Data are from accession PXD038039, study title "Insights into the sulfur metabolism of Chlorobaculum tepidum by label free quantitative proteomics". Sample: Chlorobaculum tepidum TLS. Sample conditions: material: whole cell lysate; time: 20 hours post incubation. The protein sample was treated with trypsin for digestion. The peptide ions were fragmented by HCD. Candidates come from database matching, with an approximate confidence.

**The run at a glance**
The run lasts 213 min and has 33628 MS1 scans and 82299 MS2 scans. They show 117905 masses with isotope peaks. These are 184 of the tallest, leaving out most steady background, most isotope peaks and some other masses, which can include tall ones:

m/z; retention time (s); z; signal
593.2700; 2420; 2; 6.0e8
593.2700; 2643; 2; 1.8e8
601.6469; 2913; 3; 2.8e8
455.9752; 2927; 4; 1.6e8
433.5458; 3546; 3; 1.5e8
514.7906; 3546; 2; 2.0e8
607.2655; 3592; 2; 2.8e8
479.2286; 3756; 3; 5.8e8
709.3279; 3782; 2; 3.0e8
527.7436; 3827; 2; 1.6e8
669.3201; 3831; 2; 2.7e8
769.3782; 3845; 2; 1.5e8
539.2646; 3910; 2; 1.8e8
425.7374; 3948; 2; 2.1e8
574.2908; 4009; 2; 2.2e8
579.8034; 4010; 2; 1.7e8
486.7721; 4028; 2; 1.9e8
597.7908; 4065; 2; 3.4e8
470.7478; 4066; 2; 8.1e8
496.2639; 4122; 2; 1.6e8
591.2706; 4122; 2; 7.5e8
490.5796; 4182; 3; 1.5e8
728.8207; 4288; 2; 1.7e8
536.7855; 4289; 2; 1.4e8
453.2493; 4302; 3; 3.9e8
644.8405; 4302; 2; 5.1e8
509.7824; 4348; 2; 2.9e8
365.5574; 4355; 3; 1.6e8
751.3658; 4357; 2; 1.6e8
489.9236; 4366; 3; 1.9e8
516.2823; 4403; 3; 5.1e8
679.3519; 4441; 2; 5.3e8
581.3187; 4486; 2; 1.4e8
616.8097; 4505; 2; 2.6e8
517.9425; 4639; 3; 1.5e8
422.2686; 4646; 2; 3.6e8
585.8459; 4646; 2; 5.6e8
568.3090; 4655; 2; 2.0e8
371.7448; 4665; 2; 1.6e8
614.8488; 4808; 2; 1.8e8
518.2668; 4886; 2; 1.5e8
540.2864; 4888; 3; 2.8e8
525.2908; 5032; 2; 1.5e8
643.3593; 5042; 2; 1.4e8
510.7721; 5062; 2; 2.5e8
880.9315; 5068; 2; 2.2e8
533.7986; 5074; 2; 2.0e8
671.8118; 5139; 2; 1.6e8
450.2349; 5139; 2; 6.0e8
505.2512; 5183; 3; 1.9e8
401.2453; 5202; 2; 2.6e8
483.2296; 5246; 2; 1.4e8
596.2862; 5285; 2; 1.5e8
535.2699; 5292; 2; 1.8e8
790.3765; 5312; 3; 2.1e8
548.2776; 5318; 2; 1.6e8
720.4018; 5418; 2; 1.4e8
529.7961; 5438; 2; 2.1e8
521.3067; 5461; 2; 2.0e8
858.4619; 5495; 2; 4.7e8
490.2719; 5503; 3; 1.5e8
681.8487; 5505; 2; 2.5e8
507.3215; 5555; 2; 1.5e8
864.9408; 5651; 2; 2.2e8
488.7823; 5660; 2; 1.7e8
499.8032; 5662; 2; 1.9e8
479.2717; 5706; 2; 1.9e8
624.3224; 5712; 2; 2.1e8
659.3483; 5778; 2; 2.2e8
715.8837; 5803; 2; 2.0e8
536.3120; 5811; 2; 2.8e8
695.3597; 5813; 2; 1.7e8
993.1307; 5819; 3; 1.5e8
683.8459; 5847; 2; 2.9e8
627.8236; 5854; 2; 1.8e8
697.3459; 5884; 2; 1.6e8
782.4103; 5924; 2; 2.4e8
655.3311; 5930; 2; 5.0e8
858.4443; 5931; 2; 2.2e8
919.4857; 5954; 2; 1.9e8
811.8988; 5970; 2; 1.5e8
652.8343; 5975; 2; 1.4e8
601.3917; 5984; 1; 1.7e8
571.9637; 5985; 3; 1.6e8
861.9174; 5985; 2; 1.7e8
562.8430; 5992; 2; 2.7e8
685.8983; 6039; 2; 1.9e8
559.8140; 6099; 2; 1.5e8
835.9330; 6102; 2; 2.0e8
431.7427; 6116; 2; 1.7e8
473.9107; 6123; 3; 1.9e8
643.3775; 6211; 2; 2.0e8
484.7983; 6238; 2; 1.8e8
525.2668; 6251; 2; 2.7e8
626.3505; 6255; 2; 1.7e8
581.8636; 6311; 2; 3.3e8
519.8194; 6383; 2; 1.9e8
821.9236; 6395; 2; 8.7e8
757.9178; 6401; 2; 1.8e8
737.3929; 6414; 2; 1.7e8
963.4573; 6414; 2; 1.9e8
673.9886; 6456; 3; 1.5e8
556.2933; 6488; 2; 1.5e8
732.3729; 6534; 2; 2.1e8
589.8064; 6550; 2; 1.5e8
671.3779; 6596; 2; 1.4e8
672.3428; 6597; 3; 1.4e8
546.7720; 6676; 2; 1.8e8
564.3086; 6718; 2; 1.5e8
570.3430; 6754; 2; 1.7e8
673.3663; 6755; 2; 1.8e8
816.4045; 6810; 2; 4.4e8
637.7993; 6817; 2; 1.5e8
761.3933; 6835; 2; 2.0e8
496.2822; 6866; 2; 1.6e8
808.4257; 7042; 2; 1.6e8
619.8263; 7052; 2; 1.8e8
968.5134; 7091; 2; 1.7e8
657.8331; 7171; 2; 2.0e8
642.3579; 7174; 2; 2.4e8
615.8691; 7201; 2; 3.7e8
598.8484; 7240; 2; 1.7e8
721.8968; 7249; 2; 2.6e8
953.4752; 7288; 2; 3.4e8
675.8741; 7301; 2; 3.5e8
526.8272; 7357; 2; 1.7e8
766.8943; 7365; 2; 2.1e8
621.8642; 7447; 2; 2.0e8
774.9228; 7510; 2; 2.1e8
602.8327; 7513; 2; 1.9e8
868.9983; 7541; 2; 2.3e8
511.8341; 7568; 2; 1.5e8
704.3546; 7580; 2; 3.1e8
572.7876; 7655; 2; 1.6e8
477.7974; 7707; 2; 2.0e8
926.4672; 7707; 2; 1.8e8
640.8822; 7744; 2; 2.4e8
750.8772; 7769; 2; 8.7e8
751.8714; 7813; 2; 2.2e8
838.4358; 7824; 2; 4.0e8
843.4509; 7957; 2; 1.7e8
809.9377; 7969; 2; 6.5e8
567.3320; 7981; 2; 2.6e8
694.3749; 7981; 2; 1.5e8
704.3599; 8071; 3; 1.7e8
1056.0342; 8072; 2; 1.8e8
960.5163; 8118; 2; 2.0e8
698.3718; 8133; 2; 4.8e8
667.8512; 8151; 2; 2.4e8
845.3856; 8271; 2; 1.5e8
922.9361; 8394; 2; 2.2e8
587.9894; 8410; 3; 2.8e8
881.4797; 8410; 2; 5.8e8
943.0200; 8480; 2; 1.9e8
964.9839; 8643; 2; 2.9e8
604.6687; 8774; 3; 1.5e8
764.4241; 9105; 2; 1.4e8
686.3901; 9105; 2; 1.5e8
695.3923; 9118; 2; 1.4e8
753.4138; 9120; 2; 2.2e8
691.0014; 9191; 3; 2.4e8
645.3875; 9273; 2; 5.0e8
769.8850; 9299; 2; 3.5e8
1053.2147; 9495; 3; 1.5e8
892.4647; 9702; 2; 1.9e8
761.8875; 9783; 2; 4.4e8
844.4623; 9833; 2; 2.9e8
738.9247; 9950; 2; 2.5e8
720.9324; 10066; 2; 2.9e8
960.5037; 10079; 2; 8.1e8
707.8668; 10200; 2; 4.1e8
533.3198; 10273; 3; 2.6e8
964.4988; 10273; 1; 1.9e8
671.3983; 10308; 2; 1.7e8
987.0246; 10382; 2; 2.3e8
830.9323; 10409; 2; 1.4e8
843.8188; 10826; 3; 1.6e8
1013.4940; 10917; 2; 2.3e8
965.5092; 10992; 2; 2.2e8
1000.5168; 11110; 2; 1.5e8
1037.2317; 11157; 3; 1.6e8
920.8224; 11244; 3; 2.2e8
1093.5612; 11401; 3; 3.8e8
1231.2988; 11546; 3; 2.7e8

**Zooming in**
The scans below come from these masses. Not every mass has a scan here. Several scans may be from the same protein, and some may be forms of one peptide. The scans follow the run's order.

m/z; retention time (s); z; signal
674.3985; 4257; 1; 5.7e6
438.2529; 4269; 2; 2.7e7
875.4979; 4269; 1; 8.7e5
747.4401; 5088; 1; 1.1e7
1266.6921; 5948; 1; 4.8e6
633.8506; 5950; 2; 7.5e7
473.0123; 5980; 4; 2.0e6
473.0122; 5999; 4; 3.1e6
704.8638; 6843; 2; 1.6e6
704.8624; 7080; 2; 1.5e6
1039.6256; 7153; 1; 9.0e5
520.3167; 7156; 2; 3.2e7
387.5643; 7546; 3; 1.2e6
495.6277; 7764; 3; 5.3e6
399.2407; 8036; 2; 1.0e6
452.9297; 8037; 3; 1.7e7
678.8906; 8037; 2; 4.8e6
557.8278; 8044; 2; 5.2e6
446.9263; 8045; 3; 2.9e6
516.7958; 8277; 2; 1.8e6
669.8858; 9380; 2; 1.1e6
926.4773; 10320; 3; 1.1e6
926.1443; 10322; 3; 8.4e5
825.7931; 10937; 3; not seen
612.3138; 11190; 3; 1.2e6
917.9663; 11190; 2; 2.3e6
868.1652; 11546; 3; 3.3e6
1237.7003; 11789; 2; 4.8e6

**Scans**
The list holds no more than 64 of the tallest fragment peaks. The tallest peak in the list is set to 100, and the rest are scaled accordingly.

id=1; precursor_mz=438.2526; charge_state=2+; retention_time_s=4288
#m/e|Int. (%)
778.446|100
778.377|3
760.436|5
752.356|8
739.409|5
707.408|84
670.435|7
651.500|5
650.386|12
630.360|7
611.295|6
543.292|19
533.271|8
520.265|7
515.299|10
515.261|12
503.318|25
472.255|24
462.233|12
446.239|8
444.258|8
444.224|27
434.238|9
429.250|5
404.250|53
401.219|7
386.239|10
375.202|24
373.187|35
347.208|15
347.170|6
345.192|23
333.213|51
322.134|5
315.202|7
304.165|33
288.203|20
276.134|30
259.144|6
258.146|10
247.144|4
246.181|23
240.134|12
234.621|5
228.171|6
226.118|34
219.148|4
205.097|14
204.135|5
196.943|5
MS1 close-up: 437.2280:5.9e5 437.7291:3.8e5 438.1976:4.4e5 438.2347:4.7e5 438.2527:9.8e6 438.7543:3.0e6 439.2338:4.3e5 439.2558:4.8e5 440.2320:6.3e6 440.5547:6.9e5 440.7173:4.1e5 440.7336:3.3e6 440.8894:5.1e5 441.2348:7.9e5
ID: PAGFVASVK, 99%
Protein: Sulfate transporter family protein (CT0714, Q8KEH5)
Ion assignments:
  205.097 internal GF
  219.148 internal FV-CO
  226.118 b3
  228.171 y2-H2O
  240.134 internal VAS-H2O
  246.181 y2
  247.144 internal FV
  258.146 internal VAS
  276.134 internal AGF
  304.165 internal GFV
  315.202 y3-H2O
  333.213 y3
  345.192 a4
  373.187 b4
  375.202 internal AGFV
  386.239 y4-H2O
  404.250 y4
  429.250 prec-H2O++
  444.258 a5
  472.255 b5
  503.318 y5
  515.299 a6
  543.292 b6
  650.386 y6
  707.408 y7
  760.436 y8-H2O
  778.446 y8

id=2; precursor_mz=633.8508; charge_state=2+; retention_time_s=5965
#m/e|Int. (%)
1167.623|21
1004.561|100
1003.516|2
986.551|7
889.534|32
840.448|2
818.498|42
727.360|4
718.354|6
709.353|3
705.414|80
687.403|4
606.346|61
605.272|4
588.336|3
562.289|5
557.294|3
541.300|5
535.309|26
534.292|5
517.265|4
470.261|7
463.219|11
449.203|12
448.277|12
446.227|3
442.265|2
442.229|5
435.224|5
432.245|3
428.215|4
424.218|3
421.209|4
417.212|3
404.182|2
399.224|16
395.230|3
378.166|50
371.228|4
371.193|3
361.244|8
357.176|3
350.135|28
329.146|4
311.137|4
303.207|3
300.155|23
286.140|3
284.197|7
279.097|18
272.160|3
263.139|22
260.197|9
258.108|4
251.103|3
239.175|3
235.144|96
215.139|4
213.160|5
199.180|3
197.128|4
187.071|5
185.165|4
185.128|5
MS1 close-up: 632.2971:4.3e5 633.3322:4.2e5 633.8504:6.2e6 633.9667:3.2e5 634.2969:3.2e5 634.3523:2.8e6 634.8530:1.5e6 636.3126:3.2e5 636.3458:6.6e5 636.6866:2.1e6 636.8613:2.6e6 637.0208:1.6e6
ID: VYDALVASSTLK, 99%
Protein: 3-isopropylmalate dehydrogenase (leuB, P59028)
Ion assignments:
  185.128 internal AL
  185.165 internal LV-CO
  187.071 internal DA
  197.128 internal TL-H2O
  213.160 internal LV
  215.139 internal TL
  235.144 a2
  251.103 internal YD-CO
  260.197 y2
  263.139 b2
  279.097 internal YD
  284.197 internal ALV
  300.155 internal DAL
  350.135 internal YDA
  361.244 y3
  371.228 internal LVAS
  378.166 b3
  399.224 internal DALV
  421.209 a4
  448.277 y4
  449.203 b4
  463.219 internal YDAL
  534.292 a5
  535.309 y5
  562.289 b5
  588.336 y6-H2O
  606.346 y6
  687.403 y7-H2O
  705.414 y7
  818.498 y8
  889.534 y9
  986.551 y10-H2O
  1004.561 y10
  1167.623 y11

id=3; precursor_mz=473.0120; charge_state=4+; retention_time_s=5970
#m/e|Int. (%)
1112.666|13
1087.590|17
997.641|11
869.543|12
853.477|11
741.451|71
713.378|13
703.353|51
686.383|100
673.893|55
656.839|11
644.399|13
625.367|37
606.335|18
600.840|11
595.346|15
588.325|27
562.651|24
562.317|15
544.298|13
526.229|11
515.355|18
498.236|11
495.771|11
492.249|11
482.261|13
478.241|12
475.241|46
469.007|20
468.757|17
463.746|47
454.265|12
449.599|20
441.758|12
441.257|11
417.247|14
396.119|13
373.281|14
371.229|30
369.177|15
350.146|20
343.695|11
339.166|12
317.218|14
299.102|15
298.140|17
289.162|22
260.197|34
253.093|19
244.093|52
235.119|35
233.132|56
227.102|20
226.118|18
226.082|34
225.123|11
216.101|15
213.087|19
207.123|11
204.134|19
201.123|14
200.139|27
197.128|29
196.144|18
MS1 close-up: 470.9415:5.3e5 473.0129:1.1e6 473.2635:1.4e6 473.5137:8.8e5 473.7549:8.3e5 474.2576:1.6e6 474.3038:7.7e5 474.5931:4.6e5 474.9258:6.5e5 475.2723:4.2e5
ID: WENLPHDKKPEAALLK, 99%
Protein: 3-isopropylmalate dehydrogenase (leuB, P59028)
Ion assignments:
  260.197 y2
  298.140 internal PEA
  350.146 internal PHD
  369.177 internal PEAA
  371.229 y7++
  373.281 y3
  417.247 y11+++
  449.599 y12+++
  468.757 prec-NH3++++
  469.007 prec-NH3++++ isotope
  478.241 internal PHDK
  482.261 internal PEAAL
  515.355 y5
  526.229 b4-NH3
  595.346 internal PEAALL
  606.335 internal PHDKK
  625.367 y11++
  644.399 y6
  673.893 y12++
  741.451 y7
  869.543 y8
  997.641 y9
  1112.666 y10

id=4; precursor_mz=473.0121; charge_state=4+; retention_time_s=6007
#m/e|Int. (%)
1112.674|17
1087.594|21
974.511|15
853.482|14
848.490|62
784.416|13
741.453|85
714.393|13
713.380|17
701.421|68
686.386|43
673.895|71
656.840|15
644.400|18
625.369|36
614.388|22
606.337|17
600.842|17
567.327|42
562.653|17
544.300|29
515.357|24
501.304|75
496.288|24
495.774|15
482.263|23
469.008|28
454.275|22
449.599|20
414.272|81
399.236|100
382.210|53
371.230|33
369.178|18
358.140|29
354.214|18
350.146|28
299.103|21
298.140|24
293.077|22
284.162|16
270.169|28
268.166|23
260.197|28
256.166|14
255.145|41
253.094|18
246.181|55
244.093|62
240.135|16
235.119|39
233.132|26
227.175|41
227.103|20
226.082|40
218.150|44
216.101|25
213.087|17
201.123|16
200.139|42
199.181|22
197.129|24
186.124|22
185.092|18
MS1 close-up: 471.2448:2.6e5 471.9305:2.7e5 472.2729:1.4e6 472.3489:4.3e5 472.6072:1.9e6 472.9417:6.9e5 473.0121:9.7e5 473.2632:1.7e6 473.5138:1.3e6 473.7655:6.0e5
Same precursor as scan 3. The peaks in common include that scan's y5, y6, y7, y7++, y10, y11++, y12++ and y12+++.
ID: WENLPHDKKPEAALLK, 90%
Protein: 3-isopropylmalate dehydrogenase (leuB, P59028)
Ion assignments:
  260.197 y2
  371.230 y7++
  449.599 y12+++
  515.357 y5
  625.369 y11++
  644.400 y6
  673.895 y12++
  741.453 y7
  1112.674 y10
Likely also present: GKVNPAFSLSPVAK/3 at m/z 472.27, with b2 186.124, y2 218.150, b4 399.236, y4 414.272, b5 496.288, y5 501.304, b6 567.327, y6 614.388, y7 701.421, b7 714.393, y8 848.490

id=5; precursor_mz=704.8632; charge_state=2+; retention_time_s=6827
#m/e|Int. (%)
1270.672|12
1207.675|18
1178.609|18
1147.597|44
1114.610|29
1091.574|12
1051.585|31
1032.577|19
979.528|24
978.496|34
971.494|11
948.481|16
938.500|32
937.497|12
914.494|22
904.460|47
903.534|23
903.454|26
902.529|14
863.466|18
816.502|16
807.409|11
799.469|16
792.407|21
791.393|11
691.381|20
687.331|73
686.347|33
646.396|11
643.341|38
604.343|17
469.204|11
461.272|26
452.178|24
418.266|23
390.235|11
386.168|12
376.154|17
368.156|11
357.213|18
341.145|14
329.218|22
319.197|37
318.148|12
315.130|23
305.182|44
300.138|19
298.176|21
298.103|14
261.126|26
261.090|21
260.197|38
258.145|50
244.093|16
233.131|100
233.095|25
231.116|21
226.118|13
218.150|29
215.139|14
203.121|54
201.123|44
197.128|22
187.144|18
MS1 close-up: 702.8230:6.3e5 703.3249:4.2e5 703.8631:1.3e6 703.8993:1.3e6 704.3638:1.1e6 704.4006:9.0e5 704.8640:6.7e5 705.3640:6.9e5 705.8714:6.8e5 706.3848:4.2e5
ID: VMSIDATGLNM[Oxidation]LK, 99%
Protein: Sulfate transporter family protein (CT0714, Q8KEH5)
Ion assignments:
  203.121 a2
  231.116 b2
  260.197 y2
  300.138 b3-H2O
  318.148 b3
  691.381 y6
  799.469 y8-CH4SO
  863.466 y8
  914.494 y9-CH4SO
  978.496 y9
  1091.574 y10
  1114.610 y11-CH4SO
  1178.609 y11
Likely also present: M[Oxidation]LDESGLNLISAK/2 at m/z 703.86, with y2 218.150, b2 261.126, y3 305.182, b3 376.154, y4 418.266, y9 902.529

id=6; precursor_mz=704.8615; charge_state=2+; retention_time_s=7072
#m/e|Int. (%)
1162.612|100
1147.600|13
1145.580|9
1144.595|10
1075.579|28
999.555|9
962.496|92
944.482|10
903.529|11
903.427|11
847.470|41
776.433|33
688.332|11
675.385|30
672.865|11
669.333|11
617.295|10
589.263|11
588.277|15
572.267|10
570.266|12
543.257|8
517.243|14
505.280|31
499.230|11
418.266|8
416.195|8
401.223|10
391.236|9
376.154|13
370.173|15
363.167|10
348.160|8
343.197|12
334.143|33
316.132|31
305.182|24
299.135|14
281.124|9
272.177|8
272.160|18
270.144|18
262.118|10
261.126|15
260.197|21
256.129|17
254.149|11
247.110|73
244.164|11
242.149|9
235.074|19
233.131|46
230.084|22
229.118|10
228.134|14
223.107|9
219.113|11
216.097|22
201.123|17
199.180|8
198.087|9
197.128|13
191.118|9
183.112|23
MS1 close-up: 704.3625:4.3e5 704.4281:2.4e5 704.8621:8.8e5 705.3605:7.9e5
ID: VM[Oxidation]SIDATGLNMLK, 99%
Protein: Sulfate transporter family protein (CT0714, Q8KEH5)
Ion assignments:
  183.112 b2-CH4SO
  201.123 internal SI
  228.134 internal LN
  229.118 internal ID
  235.074 internal M[Oxidation]S
  247.110 b2
  254.149 internal TGL-H2O
  260.197 y2
  270.144 b3-CH4SO
  272.160 internal TGL
  316.132 b3-H2O
  334.143 b3
  343.197 internal ATGL
  348.160 internal M[Oxidation]SI
  391.236 y3
  416.195 internal GLNM
  505.280 y4
  672.865 prec-CH4SO++
  675.385 y6
  776.433 y7
  847.470 y8
  944.482 y9-H2O
  962.496 y9
  1075.579 y10
  1144.595 y11-H2O
  1145.580 y11-NH3
  1162.612 y11

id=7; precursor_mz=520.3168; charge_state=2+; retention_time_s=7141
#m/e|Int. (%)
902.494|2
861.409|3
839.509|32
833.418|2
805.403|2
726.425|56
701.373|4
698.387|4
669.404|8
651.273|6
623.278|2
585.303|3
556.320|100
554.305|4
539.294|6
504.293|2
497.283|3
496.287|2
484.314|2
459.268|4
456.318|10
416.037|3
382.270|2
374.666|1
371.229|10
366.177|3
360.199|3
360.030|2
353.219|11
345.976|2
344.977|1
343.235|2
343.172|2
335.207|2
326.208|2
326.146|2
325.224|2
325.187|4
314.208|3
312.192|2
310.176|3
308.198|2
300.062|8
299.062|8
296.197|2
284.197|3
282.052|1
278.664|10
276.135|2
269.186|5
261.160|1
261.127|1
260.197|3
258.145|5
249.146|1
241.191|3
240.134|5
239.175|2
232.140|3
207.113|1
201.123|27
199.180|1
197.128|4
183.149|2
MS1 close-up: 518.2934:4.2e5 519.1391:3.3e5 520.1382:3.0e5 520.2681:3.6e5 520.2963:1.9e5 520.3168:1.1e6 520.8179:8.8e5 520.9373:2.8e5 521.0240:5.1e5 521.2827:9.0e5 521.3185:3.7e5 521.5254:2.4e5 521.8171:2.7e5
ID: SLLGLPVQGR, 99%
Protein: Sulfate transporter family protein (CT0714, Q8KEH5)
Ion assignments:
  197.128 internal PV
  201.123 b2
  232.140 y2
  278.664 y5++
  284.197 internal LLG
  296.197 b3-H2O
  314.208 b3
  325.187 internal PVQ
  335.207 y6++
  343.172 y3-NH3
  343.235 a4
  353.219 b4-H2O
  360.199 y3
  371.229 b4
  456.318 a5
  459.268 y4
  484.314 b5
  539.294 y5-NH3
  556.320 y5
  669.404 y6
  726.425 y7
  839.509 y8

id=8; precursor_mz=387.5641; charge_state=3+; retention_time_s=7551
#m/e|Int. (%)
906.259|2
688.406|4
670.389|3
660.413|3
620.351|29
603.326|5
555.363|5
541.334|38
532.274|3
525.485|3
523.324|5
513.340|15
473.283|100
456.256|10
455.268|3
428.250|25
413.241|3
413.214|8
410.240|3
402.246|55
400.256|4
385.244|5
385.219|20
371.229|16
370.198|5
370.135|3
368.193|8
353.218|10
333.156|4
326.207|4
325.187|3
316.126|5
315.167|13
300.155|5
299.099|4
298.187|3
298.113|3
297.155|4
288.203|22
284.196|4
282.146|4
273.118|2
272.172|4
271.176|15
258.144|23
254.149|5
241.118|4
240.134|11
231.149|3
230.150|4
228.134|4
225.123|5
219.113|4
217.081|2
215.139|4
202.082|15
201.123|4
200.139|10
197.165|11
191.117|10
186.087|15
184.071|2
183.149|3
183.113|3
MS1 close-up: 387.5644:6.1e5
ID: KELGLFANLR, 99%
Protein: 3-isopropylmalate dehydrogenase (leuB, P59028)
Ion assignments:
  186.087 internal AN
  191.117 internal FA-CO
  200.139 internal NL-CO
  219.113 internal FA
  228.134 internal NL
  230.150 a2
  240.134 b2-H2O
  241.118 b2-NH3
  258.144 b2
  282.146 internal ELG-H2O
  284.196 internal LGL
  288.203 y2
  300.155 internal ELG
  333.156 internal FAN
  353.218 b3-H2O
  371.229 b3
  385.219 y3-NH3
  400.256 a4
  402.246 y3
  410.240 b4-H2O
  413.241 internal ELGL
  428.250 b4
  456.256 y4-NH3
  473.283 y4
  513.340 a5
  523.324 b5-H2O
  541.334 b5
  603.326 y5-NH3
  620.351 y5
  660.413 a6
  670.389 b6-H2O
  688.406 b6

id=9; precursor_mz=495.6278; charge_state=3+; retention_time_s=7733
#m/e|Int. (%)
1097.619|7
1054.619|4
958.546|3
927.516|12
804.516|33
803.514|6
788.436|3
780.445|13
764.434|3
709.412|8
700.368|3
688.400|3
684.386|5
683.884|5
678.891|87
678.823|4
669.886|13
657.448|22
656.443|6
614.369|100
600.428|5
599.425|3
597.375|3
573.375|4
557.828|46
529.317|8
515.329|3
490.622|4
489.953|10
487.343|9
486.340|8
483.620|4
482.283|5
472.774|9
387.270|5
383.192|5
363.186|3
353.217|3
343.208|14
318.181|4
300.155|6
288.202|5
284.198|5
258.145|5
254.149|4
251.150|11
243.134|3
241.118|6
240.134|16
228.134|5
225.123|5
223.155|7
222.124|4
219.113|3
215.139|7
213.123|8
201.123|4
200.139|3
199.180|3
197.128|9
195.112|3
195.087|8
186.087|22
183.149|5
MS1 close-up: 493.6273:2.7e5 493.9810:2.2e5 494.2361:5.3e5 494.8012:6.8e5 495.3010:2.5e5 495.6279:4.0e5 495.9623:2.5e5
ID: KELGLFANLRPAR, 99%
Protein: 3-isopropylmalate dehydrogenase (leuB, P59028)
Ion assignments:
  200.139 internal NL-CO
  215.139 internal EL-CO
  219.113 internal FA
  225.123 internal EL-H2O
  228.134 internal NL
  240.134 b2-H2O
  241.118 b2-NH3
  243.134 internal EL
  258.145 b2
  284.198 internal LGL
  300.155 internal ELG
  318.181 internal GLF
  343.208 y3
  353.217 b3-H2O
  472.774 y8++
  482.283 y4-NH3
  489.953 prec-NH3+++
  529.317 y9++
  557.828 y10++
  614.369 y11++
  669.886 y12-H2O++
  678.891 y12++
  688.400 b6
  709.412 y6-NH3
  780.445 y7-NH3
  927.516 y8-NH3
  1097.619 y10-NH3
Likely also present: GQFGLVVLR/2 at m/z 494.80, with b2 186.087, y2 288.202, y3 387.270, y4 486.340, y5 599.425, y6 656.443, y7 803.514

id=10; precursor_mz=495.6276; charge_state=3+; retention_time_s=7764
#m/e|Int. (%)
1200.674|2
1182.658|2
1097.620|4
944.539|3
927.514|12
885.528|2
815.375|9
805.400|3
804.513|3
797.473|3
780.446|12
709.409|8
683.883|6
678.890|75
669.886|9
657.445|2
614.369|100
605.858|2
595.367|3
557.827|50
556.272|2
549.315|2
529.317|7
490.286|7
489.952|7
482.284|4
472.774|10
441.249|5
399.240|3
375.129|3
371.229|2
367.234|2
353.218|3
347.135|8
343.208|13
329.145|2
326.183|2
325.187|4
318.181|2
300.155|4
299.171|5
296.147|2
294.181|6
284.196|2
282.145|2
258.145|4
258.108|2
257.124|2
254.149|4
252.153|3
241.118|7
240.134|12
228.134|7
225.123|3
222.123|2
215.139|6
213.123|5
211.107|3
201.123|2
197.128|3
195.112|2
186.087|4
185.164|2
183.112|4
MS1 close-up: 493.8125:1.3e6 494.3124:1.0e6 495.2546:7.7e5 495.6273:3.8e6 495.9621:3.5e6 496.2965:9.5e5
Same precursor as scan 9. Shared peaks include scan 9's b2, y3, y8++, y9++, y10++, y11++ and y12++.
ID: KELGLFANLRPAR, 99%
Protein: 3-isopropylmalate dehydrogenase (leuB, P59028)
Ion assignments:
  186.087 internal AN
  228.134 internal NL
  240.134 b2-H2O
  241.118 b2-NH3
  258.145 b2
  282.145 internal ELG-H2O
  284.196 internal LGL
  299.171 internal ANL
  300.155 internal ELG
  318.181 internal GLF
  326.183 y3-NH3
  343.208 y3
  353.218 b3-H2O
  371.229 b3
  399.240 y7++
  472.774 y8++
  482.284 y4-NH3
  489.952 prec-NH3+++
  490.286 prec-NH3+++ isotope
  529.317 y9++
  549.315 y10-NH3++
  557.827 y10++
  595.367 y5-NH3
  605.858 y11-NH3++
  614.369 y11++
  669.886 y12-H2O++
  678.890 y12++
  709.409 y6-NH3
  780.446 y7-NH3
  797.473 y7
  927.514 y8-NH3
  944.539 y8
  1097.620 y10-NH3

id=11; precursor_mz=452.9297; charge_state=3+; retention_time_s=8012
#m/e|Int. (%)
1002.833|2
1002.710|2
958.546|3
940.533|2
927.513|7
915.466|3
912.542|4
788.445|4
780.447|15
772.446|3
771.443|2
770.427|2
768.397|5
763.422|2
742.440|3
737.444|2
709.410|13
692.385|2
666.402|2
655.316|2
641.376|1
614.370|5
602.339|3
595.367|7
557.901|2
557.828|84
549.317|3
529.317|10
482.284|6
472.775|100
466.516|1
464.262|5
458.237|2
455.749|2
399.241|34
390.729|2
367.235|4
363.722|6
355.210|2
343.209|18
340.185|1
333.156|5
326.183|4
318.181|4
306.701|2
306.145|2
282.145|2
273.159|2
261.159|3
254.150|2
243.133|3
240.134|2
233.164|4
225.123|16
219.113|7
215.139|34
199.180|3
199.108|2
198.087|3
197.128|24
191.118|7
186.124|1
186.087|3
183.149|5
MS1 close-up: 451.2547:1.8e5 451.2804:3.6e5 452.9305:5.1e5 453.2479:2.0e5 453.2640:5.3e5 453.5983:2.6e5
Against scan 10, this peptide measures about 128.09 Da lighter. Recurring here: scan 10's y3, y7++, y8++, y9++, y10++ and y11++. Moved by the same mass: scan 10's b3 to 243.133 (b2 here).
ID: ELGLFANLRPAR, 99%
Protein: 3-isopropylmalate dehydrogenase (leuB, P59028)
Ion assignments:
  186.087 internal AN
  191.118 internal FA-CO
  215.139 a2
  219.113 internal FA
  225.123 b2-H2O
  233.164 internal LF-CO
  243.133 b2
  261.159 internal LF
  282.145 b3-H2O
  306.701 y5++
  318.181 internal GLF
  326.183 y3-NH3
  333.156 internal FAN
  343.209 y3
  355.210 y6-NH3++
  363.722 y6++
  390.729 y7-NH3++
  399.241 y7++
  464.262 y8-NH3++
  472.775 y8++
  482.284 y4-NH3
  529.317 y9++
  549.317 y10-NH3++
  557.828 y10++
  595.367 y5-NH3
  614.370 y11++
  709.410 y6-NH3
  780.447 y7-NH3
  927.513 y8-NH3

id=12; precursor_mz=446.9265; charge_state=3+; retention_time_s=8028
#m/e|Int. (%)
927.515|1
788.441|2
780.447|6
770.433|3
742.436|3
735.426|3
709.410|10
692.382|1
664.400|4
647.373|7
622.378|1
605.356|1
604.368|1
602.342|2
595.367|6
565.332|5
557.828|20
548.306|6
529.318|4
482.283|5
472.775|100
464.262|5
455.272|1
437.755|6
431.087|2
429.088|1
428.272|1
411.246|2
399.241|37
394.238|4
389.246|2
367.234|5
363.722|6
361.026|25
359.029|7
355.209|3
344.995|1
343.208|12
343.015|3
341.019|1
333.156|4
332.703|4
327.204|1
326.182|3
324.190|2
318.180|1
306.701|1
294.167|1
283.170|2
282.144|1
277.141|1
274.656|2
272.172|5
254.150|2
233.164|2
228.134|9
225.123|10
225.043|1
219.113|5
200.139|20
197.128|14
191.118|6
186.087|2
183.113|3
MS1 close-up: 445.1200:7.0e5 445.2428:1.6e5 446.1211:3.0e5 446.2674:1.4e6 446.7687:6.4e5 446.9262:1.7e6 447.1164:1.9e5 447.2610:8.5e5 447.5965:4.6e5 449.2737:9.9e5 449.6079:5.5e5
Against scan 11, the neutral mass is about 18.01 Da lighter. Recurring here: scan 11's y3, y5++, y6++, y7++, y8++, y9++ and y10++. Moved by the same mass: scan 11's b2 to 225.123.
ID: [Glu->pyro-Glu]-ELGLFANLRPAR, 70%
Protein: 3-isopropylmalate dehydrogenase (leuB, P59028), if the peptide is right
Ion assignments:
  186.087 internal AN
  191.118 internal FA-CO
  197.128 a2
  200.139 internal NL-CO
  219.113 internal FA
  225.123 b2
  228.134 internal NL
  254.150 a3
  282.144 b3
  306.701 y5++
  318.180 internal GLF
  326.182 y3-NH3
  333.156 internal FAN
  343.208 y3
  355.209 y6-NH3++
  363.722 y6++
  399.241 y7++
  455.272 internal ANLR
  464.262 y8-NH3++
  472.775 y8++
  482.283 y4-NH3
  529.318 y9++
  557.828 y10++
  595.367 y5-NH3
  709.410 y6-NH3
  780.447 y7-NH3
  927.515 y8-NH3

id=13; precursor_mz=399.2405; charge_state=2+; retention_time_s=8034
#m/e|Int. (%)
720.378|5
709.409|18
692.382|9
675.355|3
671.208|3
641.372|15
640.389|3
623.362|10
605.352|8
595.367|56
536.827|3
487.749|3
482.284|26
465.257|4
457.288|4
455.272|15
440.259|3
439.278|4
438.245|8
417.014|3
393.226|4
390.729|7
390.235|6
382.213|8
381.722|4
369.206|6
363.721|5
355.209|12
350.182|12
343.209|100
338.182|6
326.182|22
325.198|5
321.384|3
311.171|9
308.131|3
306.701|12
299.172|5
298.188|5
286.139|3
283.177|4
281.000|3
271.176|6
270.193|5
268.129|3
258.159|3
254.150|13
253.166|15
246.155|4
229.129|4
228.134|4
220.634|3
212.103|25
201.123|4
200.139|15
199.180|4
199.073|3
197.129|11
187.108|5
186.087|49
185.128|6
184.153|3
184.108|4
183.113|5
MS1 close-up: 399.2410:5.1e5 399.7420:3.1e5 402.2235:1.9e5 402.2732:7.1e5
Compared with scan 11, this peptide measures about 559.30 Da lighter. The two peak together, so the shorter may have broken off the longer in the ion source. Recurring here: that scan's y3, y5++ and y6++.
ID: ANLRPAR, 99%
Protein: 3-isopropylmalate dehydrogenase (leuB, P59028)
Ion assignments:
  186.087 b2
  200.139 internal NL-CO
  228.134 internal NL
  229.129 y2-NH3
  246.155 y2
  270.193 internal LR
  271.176 a3
  298.188 y5-NH3++
  299.172 b3
  306.701 y5++
  325.198 y3-H2O
  326.182 y3-NH3
  343.209 y3
  355.209 y6-NH3++
  363.721 y6++
  390.235 prec-H2O++
  390.729 prec-NH3++
  438.245 b4-NH3
  455.272 b4
  482.284 y4-NH3
  595.367 y5-NH3
  605.352 b6-H2O
  623.362 b6
  709.409 y6-NH3

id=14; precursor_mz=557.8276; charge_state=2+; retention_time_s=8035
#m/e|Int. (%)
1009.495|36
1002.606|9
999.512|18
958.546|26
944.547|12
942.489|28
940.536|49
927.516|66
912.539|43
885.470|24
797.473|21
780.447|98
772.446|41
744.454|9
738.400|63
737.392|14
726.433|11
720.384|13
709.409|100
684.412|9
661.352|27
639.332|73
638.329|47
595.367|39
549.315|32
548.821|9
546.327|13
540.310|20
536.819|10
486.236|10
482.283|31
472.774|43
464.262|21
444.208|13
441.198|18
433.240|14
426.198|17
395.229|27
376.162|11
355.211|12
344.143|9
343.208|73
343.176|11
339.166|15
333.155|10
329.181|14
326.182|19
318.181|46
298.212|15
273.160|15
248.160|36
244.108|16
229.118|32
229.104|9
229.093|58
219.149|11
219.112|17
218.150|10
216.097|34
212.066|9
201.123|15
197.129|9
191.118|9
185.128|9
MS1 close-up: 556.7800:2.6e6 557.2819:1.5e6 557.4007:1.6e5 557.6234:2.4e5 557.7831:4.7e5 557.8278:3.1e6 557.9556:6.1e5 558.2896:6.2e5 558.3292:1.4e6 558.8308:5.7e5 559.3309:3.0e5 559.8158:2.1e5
Against scan 13, the neutral mass is about 317.17 Da heavier. Shared peaks include that scan's y3. Moved by the same mass: that scan's b4 to 772.446 (b7 here), b6 to 940.536 (b9 here).
ID: GLFANLRPAR, 99%
Protein: 3-isopropylmalate dehydrogenase (leuB, P59028)
Ion assignments:
  191.118 internal FA-CO
  219.112 internal FA
  318.181 b3
  326.182 y3-NH3
  333.155 internal FAN
  343.208 y3
  355.211 y6-NH3++
  464.262 y8-NH3++
  472.774 y8++
  482.283 y4-NH3
  486.236 b5-NH3
  548.821 prec-H2O++
  549.315 prec-NH3++
  595.367 y5-NH3
  709.409 y6-NH3
  726.433 y6
  744.454 a7
  772.446 b7
  780.447 y7-NH3
  797.473 y7
  912.539 a9
  927.516 y8-NH3
  940.536 b9
  944.547 y8

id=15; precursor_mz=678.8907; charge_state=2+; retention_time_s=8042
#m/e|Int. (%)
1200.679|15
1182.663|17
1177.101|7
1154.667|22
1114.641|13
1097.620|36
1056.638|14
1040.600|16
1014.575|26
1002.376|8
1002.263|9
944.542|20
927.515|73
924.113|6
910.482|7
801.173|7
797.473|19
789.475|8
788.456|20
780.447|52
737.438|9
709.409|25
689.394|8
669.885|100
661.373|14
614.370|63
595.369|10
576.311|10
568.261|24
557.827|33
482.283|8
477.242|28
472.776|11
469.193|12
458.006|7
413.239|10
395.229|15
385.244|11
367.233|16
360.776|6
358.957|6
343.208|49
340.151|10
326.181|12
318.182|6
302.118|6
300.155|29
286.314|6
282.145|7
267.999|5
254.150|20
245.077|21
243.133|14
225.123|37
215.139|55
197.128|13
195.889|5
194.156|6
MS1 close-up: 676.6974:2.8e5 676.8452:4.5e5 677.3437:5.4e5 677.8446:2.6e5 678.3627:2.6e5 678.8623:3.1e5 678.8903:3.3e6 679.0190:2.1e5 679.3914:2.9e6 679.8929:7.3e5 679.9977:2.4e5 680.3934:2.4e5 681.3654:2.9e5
The same neutral mass as scan 11, in a different charge state. The peaks in common include that scan's b2, y3, y8++, y10++ and y11++.
ID: ELGLFANLRPAR, 99%
Protein: 3-isopropylmalate dehydrogenase (leuB, P59028)
Ion assignments:
  215.139 a2
  225.123 b2-H2O
  243.133 b2
  282.145 b3-H2O
  300.155 b3
  318.182 internal GLF
  326.181 y3-NH3
  343.208 y3
  385.244 a4
  395.229 b4-H2O
  413.239 b4
  472.776 y8++
  482.283 y4-NH3
  557.827 y10++
  595.369 y5-NH3
  614.370 y11++
  669.885 prec-H2O++
  709.409 y6-NH3
  780.447 y7-NH3
  797.473 y7
  927.515 y8-NH3
  944.542 y8
  1014.575 b9
  1040.600 y9-NH3
  1097.620 y10-NH3
  1114.641 y10
  1154.667 a11
  1182.663 b11

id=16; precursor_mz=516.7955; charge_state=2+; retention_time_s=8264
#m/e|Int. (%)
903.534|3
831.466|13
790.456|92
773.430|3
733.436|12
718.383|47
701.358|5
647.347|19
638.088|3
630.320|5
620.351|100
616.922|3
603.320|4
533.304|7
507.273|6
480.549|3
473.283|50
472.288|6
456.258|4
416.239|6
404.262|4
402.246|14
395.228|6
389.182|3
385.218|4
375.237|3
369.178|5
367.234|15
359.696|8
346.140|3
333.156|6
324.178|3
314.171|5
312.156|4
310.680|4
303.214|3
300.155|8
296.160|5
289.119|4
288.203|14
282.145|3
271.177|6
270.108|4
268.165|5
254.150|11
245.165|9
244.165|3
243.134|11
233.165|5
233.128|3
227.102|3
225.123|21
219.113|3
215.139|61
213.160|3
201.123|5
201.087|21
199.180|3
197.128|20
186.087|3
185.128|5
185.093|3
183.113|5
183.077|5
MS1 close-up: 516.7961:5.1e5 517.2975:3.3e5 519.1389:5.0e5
Compared with scan 8, the neutral mass is about 128.09 Da lighter. Recurring here: that scan's y2, y3, y4 and y5. Moved by the same mass: scan 8's b3 to 243.134 (b2 here), b4 to 300.155 (b3 here).
ID: ELGLFANLR, 99%
Protein: 3-isopropylmalate dehydrogenase (leuB, P59028)
Ion assignments:
  186.087 internal AN
  215.139 a2
  219.113 internal FA
  225.123 b2-H2O
  243.134 b2
  271.177 y2-NH3
  282.145 b3-H2O
  288.203 y2
  300.155 b3
  310.680 y5++
  333.156 internal FAN
  385.218 y3-NH3
  395.228 b4-H2O
  402.246 y3
  456.258 y4-NH3
  473.283 y4
  603.320 y5-NH3
  620.351 y5
  733.436 y6
  773.430 y7-NH3
  790.456 y7
  903.534 y8

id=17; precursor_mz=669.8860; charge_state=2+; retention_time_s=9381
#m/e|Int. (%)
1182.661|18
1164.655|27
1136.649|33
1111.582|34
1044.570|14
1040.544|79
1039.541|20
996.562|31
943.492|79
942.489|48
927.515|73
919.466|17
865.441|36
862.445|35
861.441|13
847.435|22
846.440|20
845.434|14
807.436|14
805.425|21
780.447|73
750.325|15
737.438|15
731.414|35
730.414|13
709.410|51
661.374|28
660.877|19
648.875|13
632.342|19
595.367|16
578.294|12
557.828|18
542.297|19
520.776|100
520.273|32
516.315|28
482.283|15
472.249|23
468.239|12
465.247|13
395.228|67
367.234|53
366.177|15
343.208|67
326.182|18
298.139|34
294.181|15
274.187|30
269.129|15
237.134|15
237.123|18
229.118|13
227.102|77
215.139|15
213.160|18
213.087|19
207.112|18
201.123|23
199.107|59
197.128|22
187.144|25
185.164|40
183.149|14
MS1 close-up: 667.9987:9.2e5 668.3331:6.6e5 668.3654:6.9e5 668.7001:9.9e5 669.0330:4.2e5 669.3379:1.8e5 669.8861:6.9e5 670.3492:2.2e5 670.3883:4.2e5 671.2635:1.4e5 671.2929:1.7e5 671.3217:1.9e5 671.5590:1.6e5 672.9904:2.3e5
ID: [Glu->pyro-Glu]-ELGLFANLRPAR, 35%
Protein: 3-isopropylmalate dehydrogenase (leuB, P59028), if the peptide is right
Ion assignments:
  197.128 a2
  207.112 b2-H2O
  326.182 y3-NH3
  343.208 y3
  367.234 a4
  395.228 b4
  482.283 y4-NH3
  542.297 b5
  557.828 y10++
  595.367 y5-NH3
  660.877 prec-H2O++
  661.374 prec-NH3++
  709.410 y6-NH3
  780.447 y7-NH3
  927.515 y8-NH3
  996.562 b9
  1164.655 b11

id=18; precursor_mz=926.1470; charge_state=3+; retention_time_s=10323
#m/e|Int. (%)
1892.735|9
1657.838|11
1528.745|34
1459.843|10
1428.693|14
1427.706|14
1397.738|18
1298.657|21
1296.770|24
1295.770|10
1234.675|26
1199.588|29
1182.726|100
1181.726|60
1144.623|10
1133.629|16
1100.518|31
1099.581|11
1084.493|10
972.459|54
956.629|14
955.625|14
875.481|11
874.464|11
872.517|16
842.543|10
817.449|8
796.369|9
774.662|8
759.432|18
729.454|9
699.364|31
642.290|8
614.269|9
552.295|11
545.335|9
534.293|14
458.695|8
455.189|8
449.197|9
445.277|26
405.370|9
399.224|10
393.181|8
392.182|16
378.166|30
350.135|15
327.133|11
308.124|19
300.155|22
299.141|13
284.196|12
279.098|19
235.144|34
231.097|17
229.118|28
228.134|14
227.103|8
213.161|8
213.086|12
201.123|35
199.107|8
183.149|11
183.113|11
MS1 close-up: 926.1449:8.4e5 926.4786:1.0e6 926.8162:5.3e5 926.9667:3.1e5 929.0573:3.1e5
ID: VYDALVASSTLKTEVVQGTDFMVFR, 90%
Protein: 3-isopropylmalate dehydrogenase (leuB, P59028)
Ion assignments:
  235.144 a2
  284.196 internal ALV
  300.155 internal DAL
  350.135 internal YDA
  378.166 b3
  399.224 internal DALV
  552.295 y4
  699.364 y5
  972.459 y8
  1100.518 y9
  1199.588 y10
  1298.657 y11
  1427.706 y12
  1528.745 y13
Likely also present: LDYYNPELLQSIIIR/2 at m/z 925.51, with b2 229.118, b3 392.182, y7 842.543, y8 955.625, y10 1181.726, y11 1295.770

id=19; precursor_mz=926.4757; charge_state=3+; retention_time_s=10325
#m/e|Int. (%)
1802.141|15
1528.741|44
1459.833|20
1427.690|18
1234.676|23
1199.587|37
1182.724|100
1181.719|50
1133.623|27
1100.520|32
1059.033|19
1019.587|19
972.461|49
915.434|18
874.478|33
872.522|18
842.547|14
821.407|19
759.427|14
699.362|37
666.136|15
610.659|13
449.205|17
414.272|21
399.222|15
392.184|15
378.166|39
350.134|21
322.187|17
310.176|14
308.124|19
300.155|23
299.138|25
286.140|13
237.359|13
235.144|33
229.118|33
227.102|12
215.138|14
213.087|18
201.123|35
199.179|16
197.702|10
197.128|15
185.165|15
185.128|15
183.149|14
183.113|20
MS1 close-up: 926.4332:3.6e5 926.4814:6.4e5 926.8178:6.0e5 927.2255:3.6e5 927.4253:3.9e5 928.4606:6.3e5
ID: VYDALVASSTLKTEVVQGTDFMVFR as its M+1 isotope, 90%
Protein: 3-isopropylmalate dehydrogenase (leuB, P59028)
Ion assignments:
  235.144 a2
  300.155 internal DAL
  322.187 y2
  350.134 internal YDA
  378.166 b3
  399.222 internal DALV
  449.205 b4
  699.362 y5
  915.434 y7
  972.461 y8
  1100.520 y9
  1199.587 y10
  1427.690 y12
  1528.741 y13

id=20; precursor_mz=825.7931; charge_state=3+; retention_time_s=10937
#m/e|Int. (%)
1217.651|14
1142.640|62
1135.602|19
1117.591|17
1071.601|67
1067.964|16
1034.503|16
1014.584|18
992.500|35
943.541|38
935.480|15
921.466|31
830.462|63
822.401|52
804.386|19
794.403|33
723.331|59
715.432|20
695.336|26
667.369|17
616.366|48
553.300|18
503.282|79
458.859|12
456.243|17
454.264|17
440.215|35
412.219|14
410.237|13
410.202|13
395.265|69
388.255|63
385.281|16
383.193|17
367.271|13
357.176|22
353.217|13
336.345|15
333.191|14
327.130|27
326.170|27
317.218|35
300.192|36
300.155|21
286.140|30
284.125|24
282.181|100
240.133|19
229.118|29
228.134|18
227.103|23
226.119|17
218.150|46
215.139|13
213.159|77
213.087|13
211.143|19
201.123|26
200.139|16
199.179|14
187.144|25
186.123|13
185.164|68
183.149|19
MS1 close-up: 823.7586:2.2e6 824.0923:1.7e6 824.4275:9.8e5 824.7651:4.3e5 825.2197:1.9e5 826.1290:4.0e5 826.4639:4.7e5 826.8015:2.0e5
ID: IVSIPGDGIGPEVVAGALDVLN[Deamidated]AVAK, 99%
Protein: 3-isopropylmalate dehydrogenase (leuB, P59028)
Ion assignments:
  183.149 internal IP-CO
  185.164 a2
  200.139 y2-H2O
  201.123 y2-NH3
  211.143 internal IP
  213.159 b2
  218.150 y2
  227.103 internal PE
  228.134 internal GIG
  229.118 internal EV
  282.181 b3-H2O
  284.125 internal GPE
  286.140 internal DGI
  300.155 internal ALD
  300.192 b3
  317.218 y3
  326.170 internal PEV
  327.130 internal PGDG
  357.176 internal GALD
  383.193 internal IPGD
  388.255 y4
  395.265 b4-H2O
  440.215 internal PGDGI
  503.282 y5
  553.300 internal PEVVAG
  616.366 y6
  715.432 y7
  830.462 y8
  943.541 y9
  1014.584 y10
  1071.601 y11
  1117.591 b12-H2O
  1135.602 b12
  1142.640 y12

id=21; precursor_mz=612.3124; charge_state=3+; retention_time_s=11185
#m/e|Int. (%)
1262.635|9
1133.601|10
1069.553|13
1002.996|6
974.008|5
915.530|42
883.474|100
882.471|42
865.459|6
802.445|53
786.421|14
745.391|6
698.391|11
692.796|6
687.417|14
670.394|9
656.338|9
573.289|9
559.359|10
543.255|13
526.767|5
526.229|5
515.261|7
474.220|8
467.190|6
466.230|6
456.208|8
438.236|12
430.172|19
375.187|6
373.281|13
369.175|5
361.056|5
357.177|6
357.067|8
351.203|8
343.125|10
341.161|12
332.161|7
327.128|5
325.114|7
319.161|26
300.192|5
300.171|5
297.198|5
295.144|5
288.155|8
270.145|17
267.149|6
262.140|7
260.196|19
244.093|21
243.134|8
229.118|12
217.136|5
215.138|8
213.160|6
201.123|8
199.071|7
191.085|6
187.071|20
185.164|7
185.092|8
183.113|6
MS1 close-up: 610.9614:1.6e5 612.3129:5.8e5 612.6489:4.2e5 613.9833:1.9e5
ID: ADSSLVESMLDQWILK, 99%
Protein: Transcriptional regulator HTH-type FeoC domain-containing protein (CT1741, Q8KBP4)
Ion assignments:
  187.071 b2
  260.196 y2
  270.145 internal SSL-H2O
  288.155 internal SSL
  300.192 internal SLV
  332.161 internal SML
  343.125 b4-H2O
  357.177 internal LDQ
  373.281 y3
  430.172 internal DQW
  456.208 b5-H2O
  474.220 b5
  543.255 internal LDQW
  559.359 y4
  573.289 b6
  670.394 y5-NH3
  687.417 y5
  802.445 y6
  915.530 y7
  1133.601 y9
  1262.635 y10

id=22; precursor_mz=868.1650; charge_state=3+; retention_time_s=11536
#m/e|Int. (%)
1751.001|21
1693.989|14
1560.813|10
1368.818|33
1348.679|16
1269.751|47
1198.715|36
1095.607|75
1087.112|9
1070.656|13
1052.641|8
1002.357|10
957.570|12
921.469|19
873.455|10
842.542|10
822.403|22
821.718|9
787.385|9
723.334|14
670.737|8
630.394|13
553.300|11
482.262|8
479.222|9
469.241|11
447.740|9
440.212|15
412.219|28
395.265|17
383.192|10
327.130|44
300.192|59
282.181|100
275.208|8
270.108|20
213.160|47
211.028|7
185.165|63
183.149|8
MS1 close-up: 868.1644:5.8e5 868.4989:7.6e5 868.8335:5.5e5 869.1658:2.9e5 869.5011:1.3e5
Relative to scan 20, the neutral mass is about 127.12 Da heavier. Shared peaks include scan 20's b2 and b3. Moved by the same mass: scan 20's y5 to 630.394 (y6 here), y7 to 842.542 (y8 here), y8 to 957.570 (y9 here), y9 to 1070.656 (y10 here), y11 to 1198.715 (y12 here).
ID: IVSIPGDGIGPEVVAGALDVLNAVAKK, 99%
Protein: 3-isopropylmalate dehydrogenase (leuB, P59028)
Ion assignments:
  185.165 a2
  213.160 b2
  270.108 internal PGD
  275.208 y2
  282.181 b3-H2O
  300.192 b3
  327.130 internal PGDG
  383.192 internal IPGD
  395.265 b4-H2O
  440.212 internal PGDGI
  553.300 internal PEVVAG
  630.394 y6
  842.542 y8
  957.570 y9
  1052.641 y10-H2O
  1070.656 y10
  1095.607 y23++
  1198.715 y12
  1269.751 y13
  1368.818 y14
  1693.989 y17
  1751.001 y18

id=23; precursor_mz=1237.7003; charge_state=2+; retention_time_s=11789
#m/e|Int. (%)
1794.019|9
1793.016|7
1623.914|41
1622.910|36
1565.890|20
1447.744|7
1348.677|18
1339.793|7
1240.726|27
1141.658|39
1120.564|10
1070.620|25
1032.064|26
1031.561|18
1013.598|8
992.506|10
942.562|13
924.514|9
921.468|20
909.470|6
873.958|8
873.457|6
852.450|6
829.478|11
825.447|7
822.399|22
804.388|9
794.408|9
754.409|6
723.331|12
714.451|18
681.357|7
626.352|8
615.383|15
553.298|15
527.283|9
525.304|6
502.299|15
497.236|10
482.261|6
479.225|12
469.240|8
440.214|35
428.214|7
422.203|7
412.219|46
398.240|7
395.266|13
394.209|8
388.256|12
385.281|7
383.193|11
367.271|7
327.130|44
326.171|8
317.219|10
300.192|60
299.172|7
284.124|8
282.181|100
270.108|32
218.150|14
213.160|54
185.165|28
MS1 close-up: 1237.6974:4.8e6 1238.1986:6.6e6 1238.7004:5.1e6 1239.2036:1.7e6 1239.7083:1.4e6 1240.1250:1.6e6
Against scan 20, the neutral mass is about 0.97 Da lighter. The peaks in common include that scan's b2, b3, y2, y3 and y4. Moved by the same mass: scan 20's y5 to 502.299, y6 to 615.383, y7 to 714.451, y8 to 829.478, y9 to 942.562.
ID: IVSIPGDGIGPEVVAGALDVLNAVAK, 99%
Protein: 3-isopropylmalate dehydrogenase (leuB, P59028)
Ion assignments:
  185.165 a2
  213.160 b2
  218.150 y2
  270.108 internal PGD
  282.181 b3-H2O
  284.124 internal GPE
  299.172 internal LNA
  300.192 b3
  317.219 y3
  326.171 internal PEV
  327.130 internal PGDG
  383.193 internal IPGD
  388.256 y4
  395.266 b4-H2O
  398.240 internal VLNA
  440.214 internal PGDGI
  497.236 internal PGDGIG
  502.299 y5
  553.298 internal PEVVAG
  615.383 y6
  714.451 y7
  829.478 y8
  942.562 y9
  1013.598 y10
  1031.561 y22++
  1032.064 y22++ isotope
  1070.620 y11
  1141.658 y12
  1240.726 y13
  1339.793 y14
  1565.890 y16
  1622.910 y17
  1623.914 y17 isotope
  1793.016 y19
  1794.019 y19 isotope

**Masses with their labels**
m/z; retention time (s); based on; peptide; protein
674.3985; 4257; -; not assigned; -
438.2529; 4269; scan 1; PAGFVASVK; Sulfate transporter family protein (Q8KEH5)
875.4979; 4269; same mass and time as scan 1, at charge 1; PAGFVASVK; Sulfate transporter family protein (Q8KEH5)
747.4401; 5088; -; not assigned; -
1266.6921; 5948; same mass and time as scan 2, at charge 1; VYDALVASSTLK; leuB
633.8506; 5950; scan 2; VYDALVASSTLK; leuB
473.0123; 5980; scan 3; WENLPHDKKPEAALLK; leuB
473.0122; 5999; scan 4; WENLPHDKKPEAALLK; leuB
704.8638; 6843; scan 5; VMSIDATGLNM[Oxidation]LK; Sulfate transporter family protein (Q8KEH5)
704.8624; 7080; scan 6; VM[Oxidation]SIDATGLNMLK; Sulfate transporter family protein (Q8KEH5)
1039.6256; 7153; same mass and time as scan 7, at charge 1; SLLGLPVQGR; Sulfate transporter family protein (Q8KEH5)
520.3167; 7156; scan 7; SLLGLPVQGR; Sulfate transporter family protein (Q8KEH5)
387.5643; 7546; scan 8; KELGLFANLR; leuB
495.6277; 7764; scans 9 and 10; KELGLFANLRPAR; leuB
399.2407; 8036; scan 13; ANLRPAR; leuB
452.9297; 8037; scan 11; ELGLFANLRPAR; leuB
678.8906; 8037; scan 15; ELGLFANLRPAR; leuB
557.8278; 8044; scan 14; GLFANLRPAR; leuB
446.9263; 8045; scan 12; [Glu->pyro-Glu]-ELGLFANLRPAR (uncertain); leuB, if the peptide is right
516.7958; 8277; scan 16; ELGLFANLR; leuB
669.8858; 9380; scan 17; [Glu->pyro-Glu]-ELGLFANLRPAR (only a guess); leuB, if the peptide is right
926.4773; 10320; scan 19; VYDALVASSTLKTEVVQGTDFMVFR as its M+1 isotope; leuB
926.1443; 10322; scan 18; VYDALVASSTLKTEVVQGTDFMVFR; leuB
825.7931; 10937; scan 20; IVSIPGDGIGPEVVAGALDVLN[Deamidated]AVAK; leuB
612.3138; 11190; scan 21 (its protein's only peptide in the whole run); ADSSLVESMLDQWILK; Transcriptional regulator HTH-type FeoC domain-containing protein (Q8KBP4) (rests on one peptide)
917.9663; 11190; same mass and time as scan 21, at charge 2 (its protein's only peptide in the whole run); ADSSLVESMLDQWILK; Transcriptional regulator HTH-type FeoC domain-containing protein (Q8KBP4) (rests on one peptide)
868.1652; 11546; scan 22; IVSIPGDGIGPEVVAGALDVLNAVAKK; leuB
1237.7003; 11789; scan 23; IVSIPGDGIGPEVVAGALDVLNAVAK; leuB

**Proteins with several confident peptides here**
- Scans 1, 5, 6 and 7: 3 peptides of Sulfate transporter family protein (CT0714, Q8KEH5). These scans cover residues 519-531 and 584-602 of its 618 residues.
- Scans 2, 3, 4, 8, 9, 10, 11, 13, 14, 15, 16, 18, 19, 20, 22 and 23: 11 peptides of 3-isopropylmalate dehydrogenase (leuB, P59028). These scans cover residues 5-31, 79-94 and 97-134 of its 352 residues. Scans 12 and 17 may belong here too.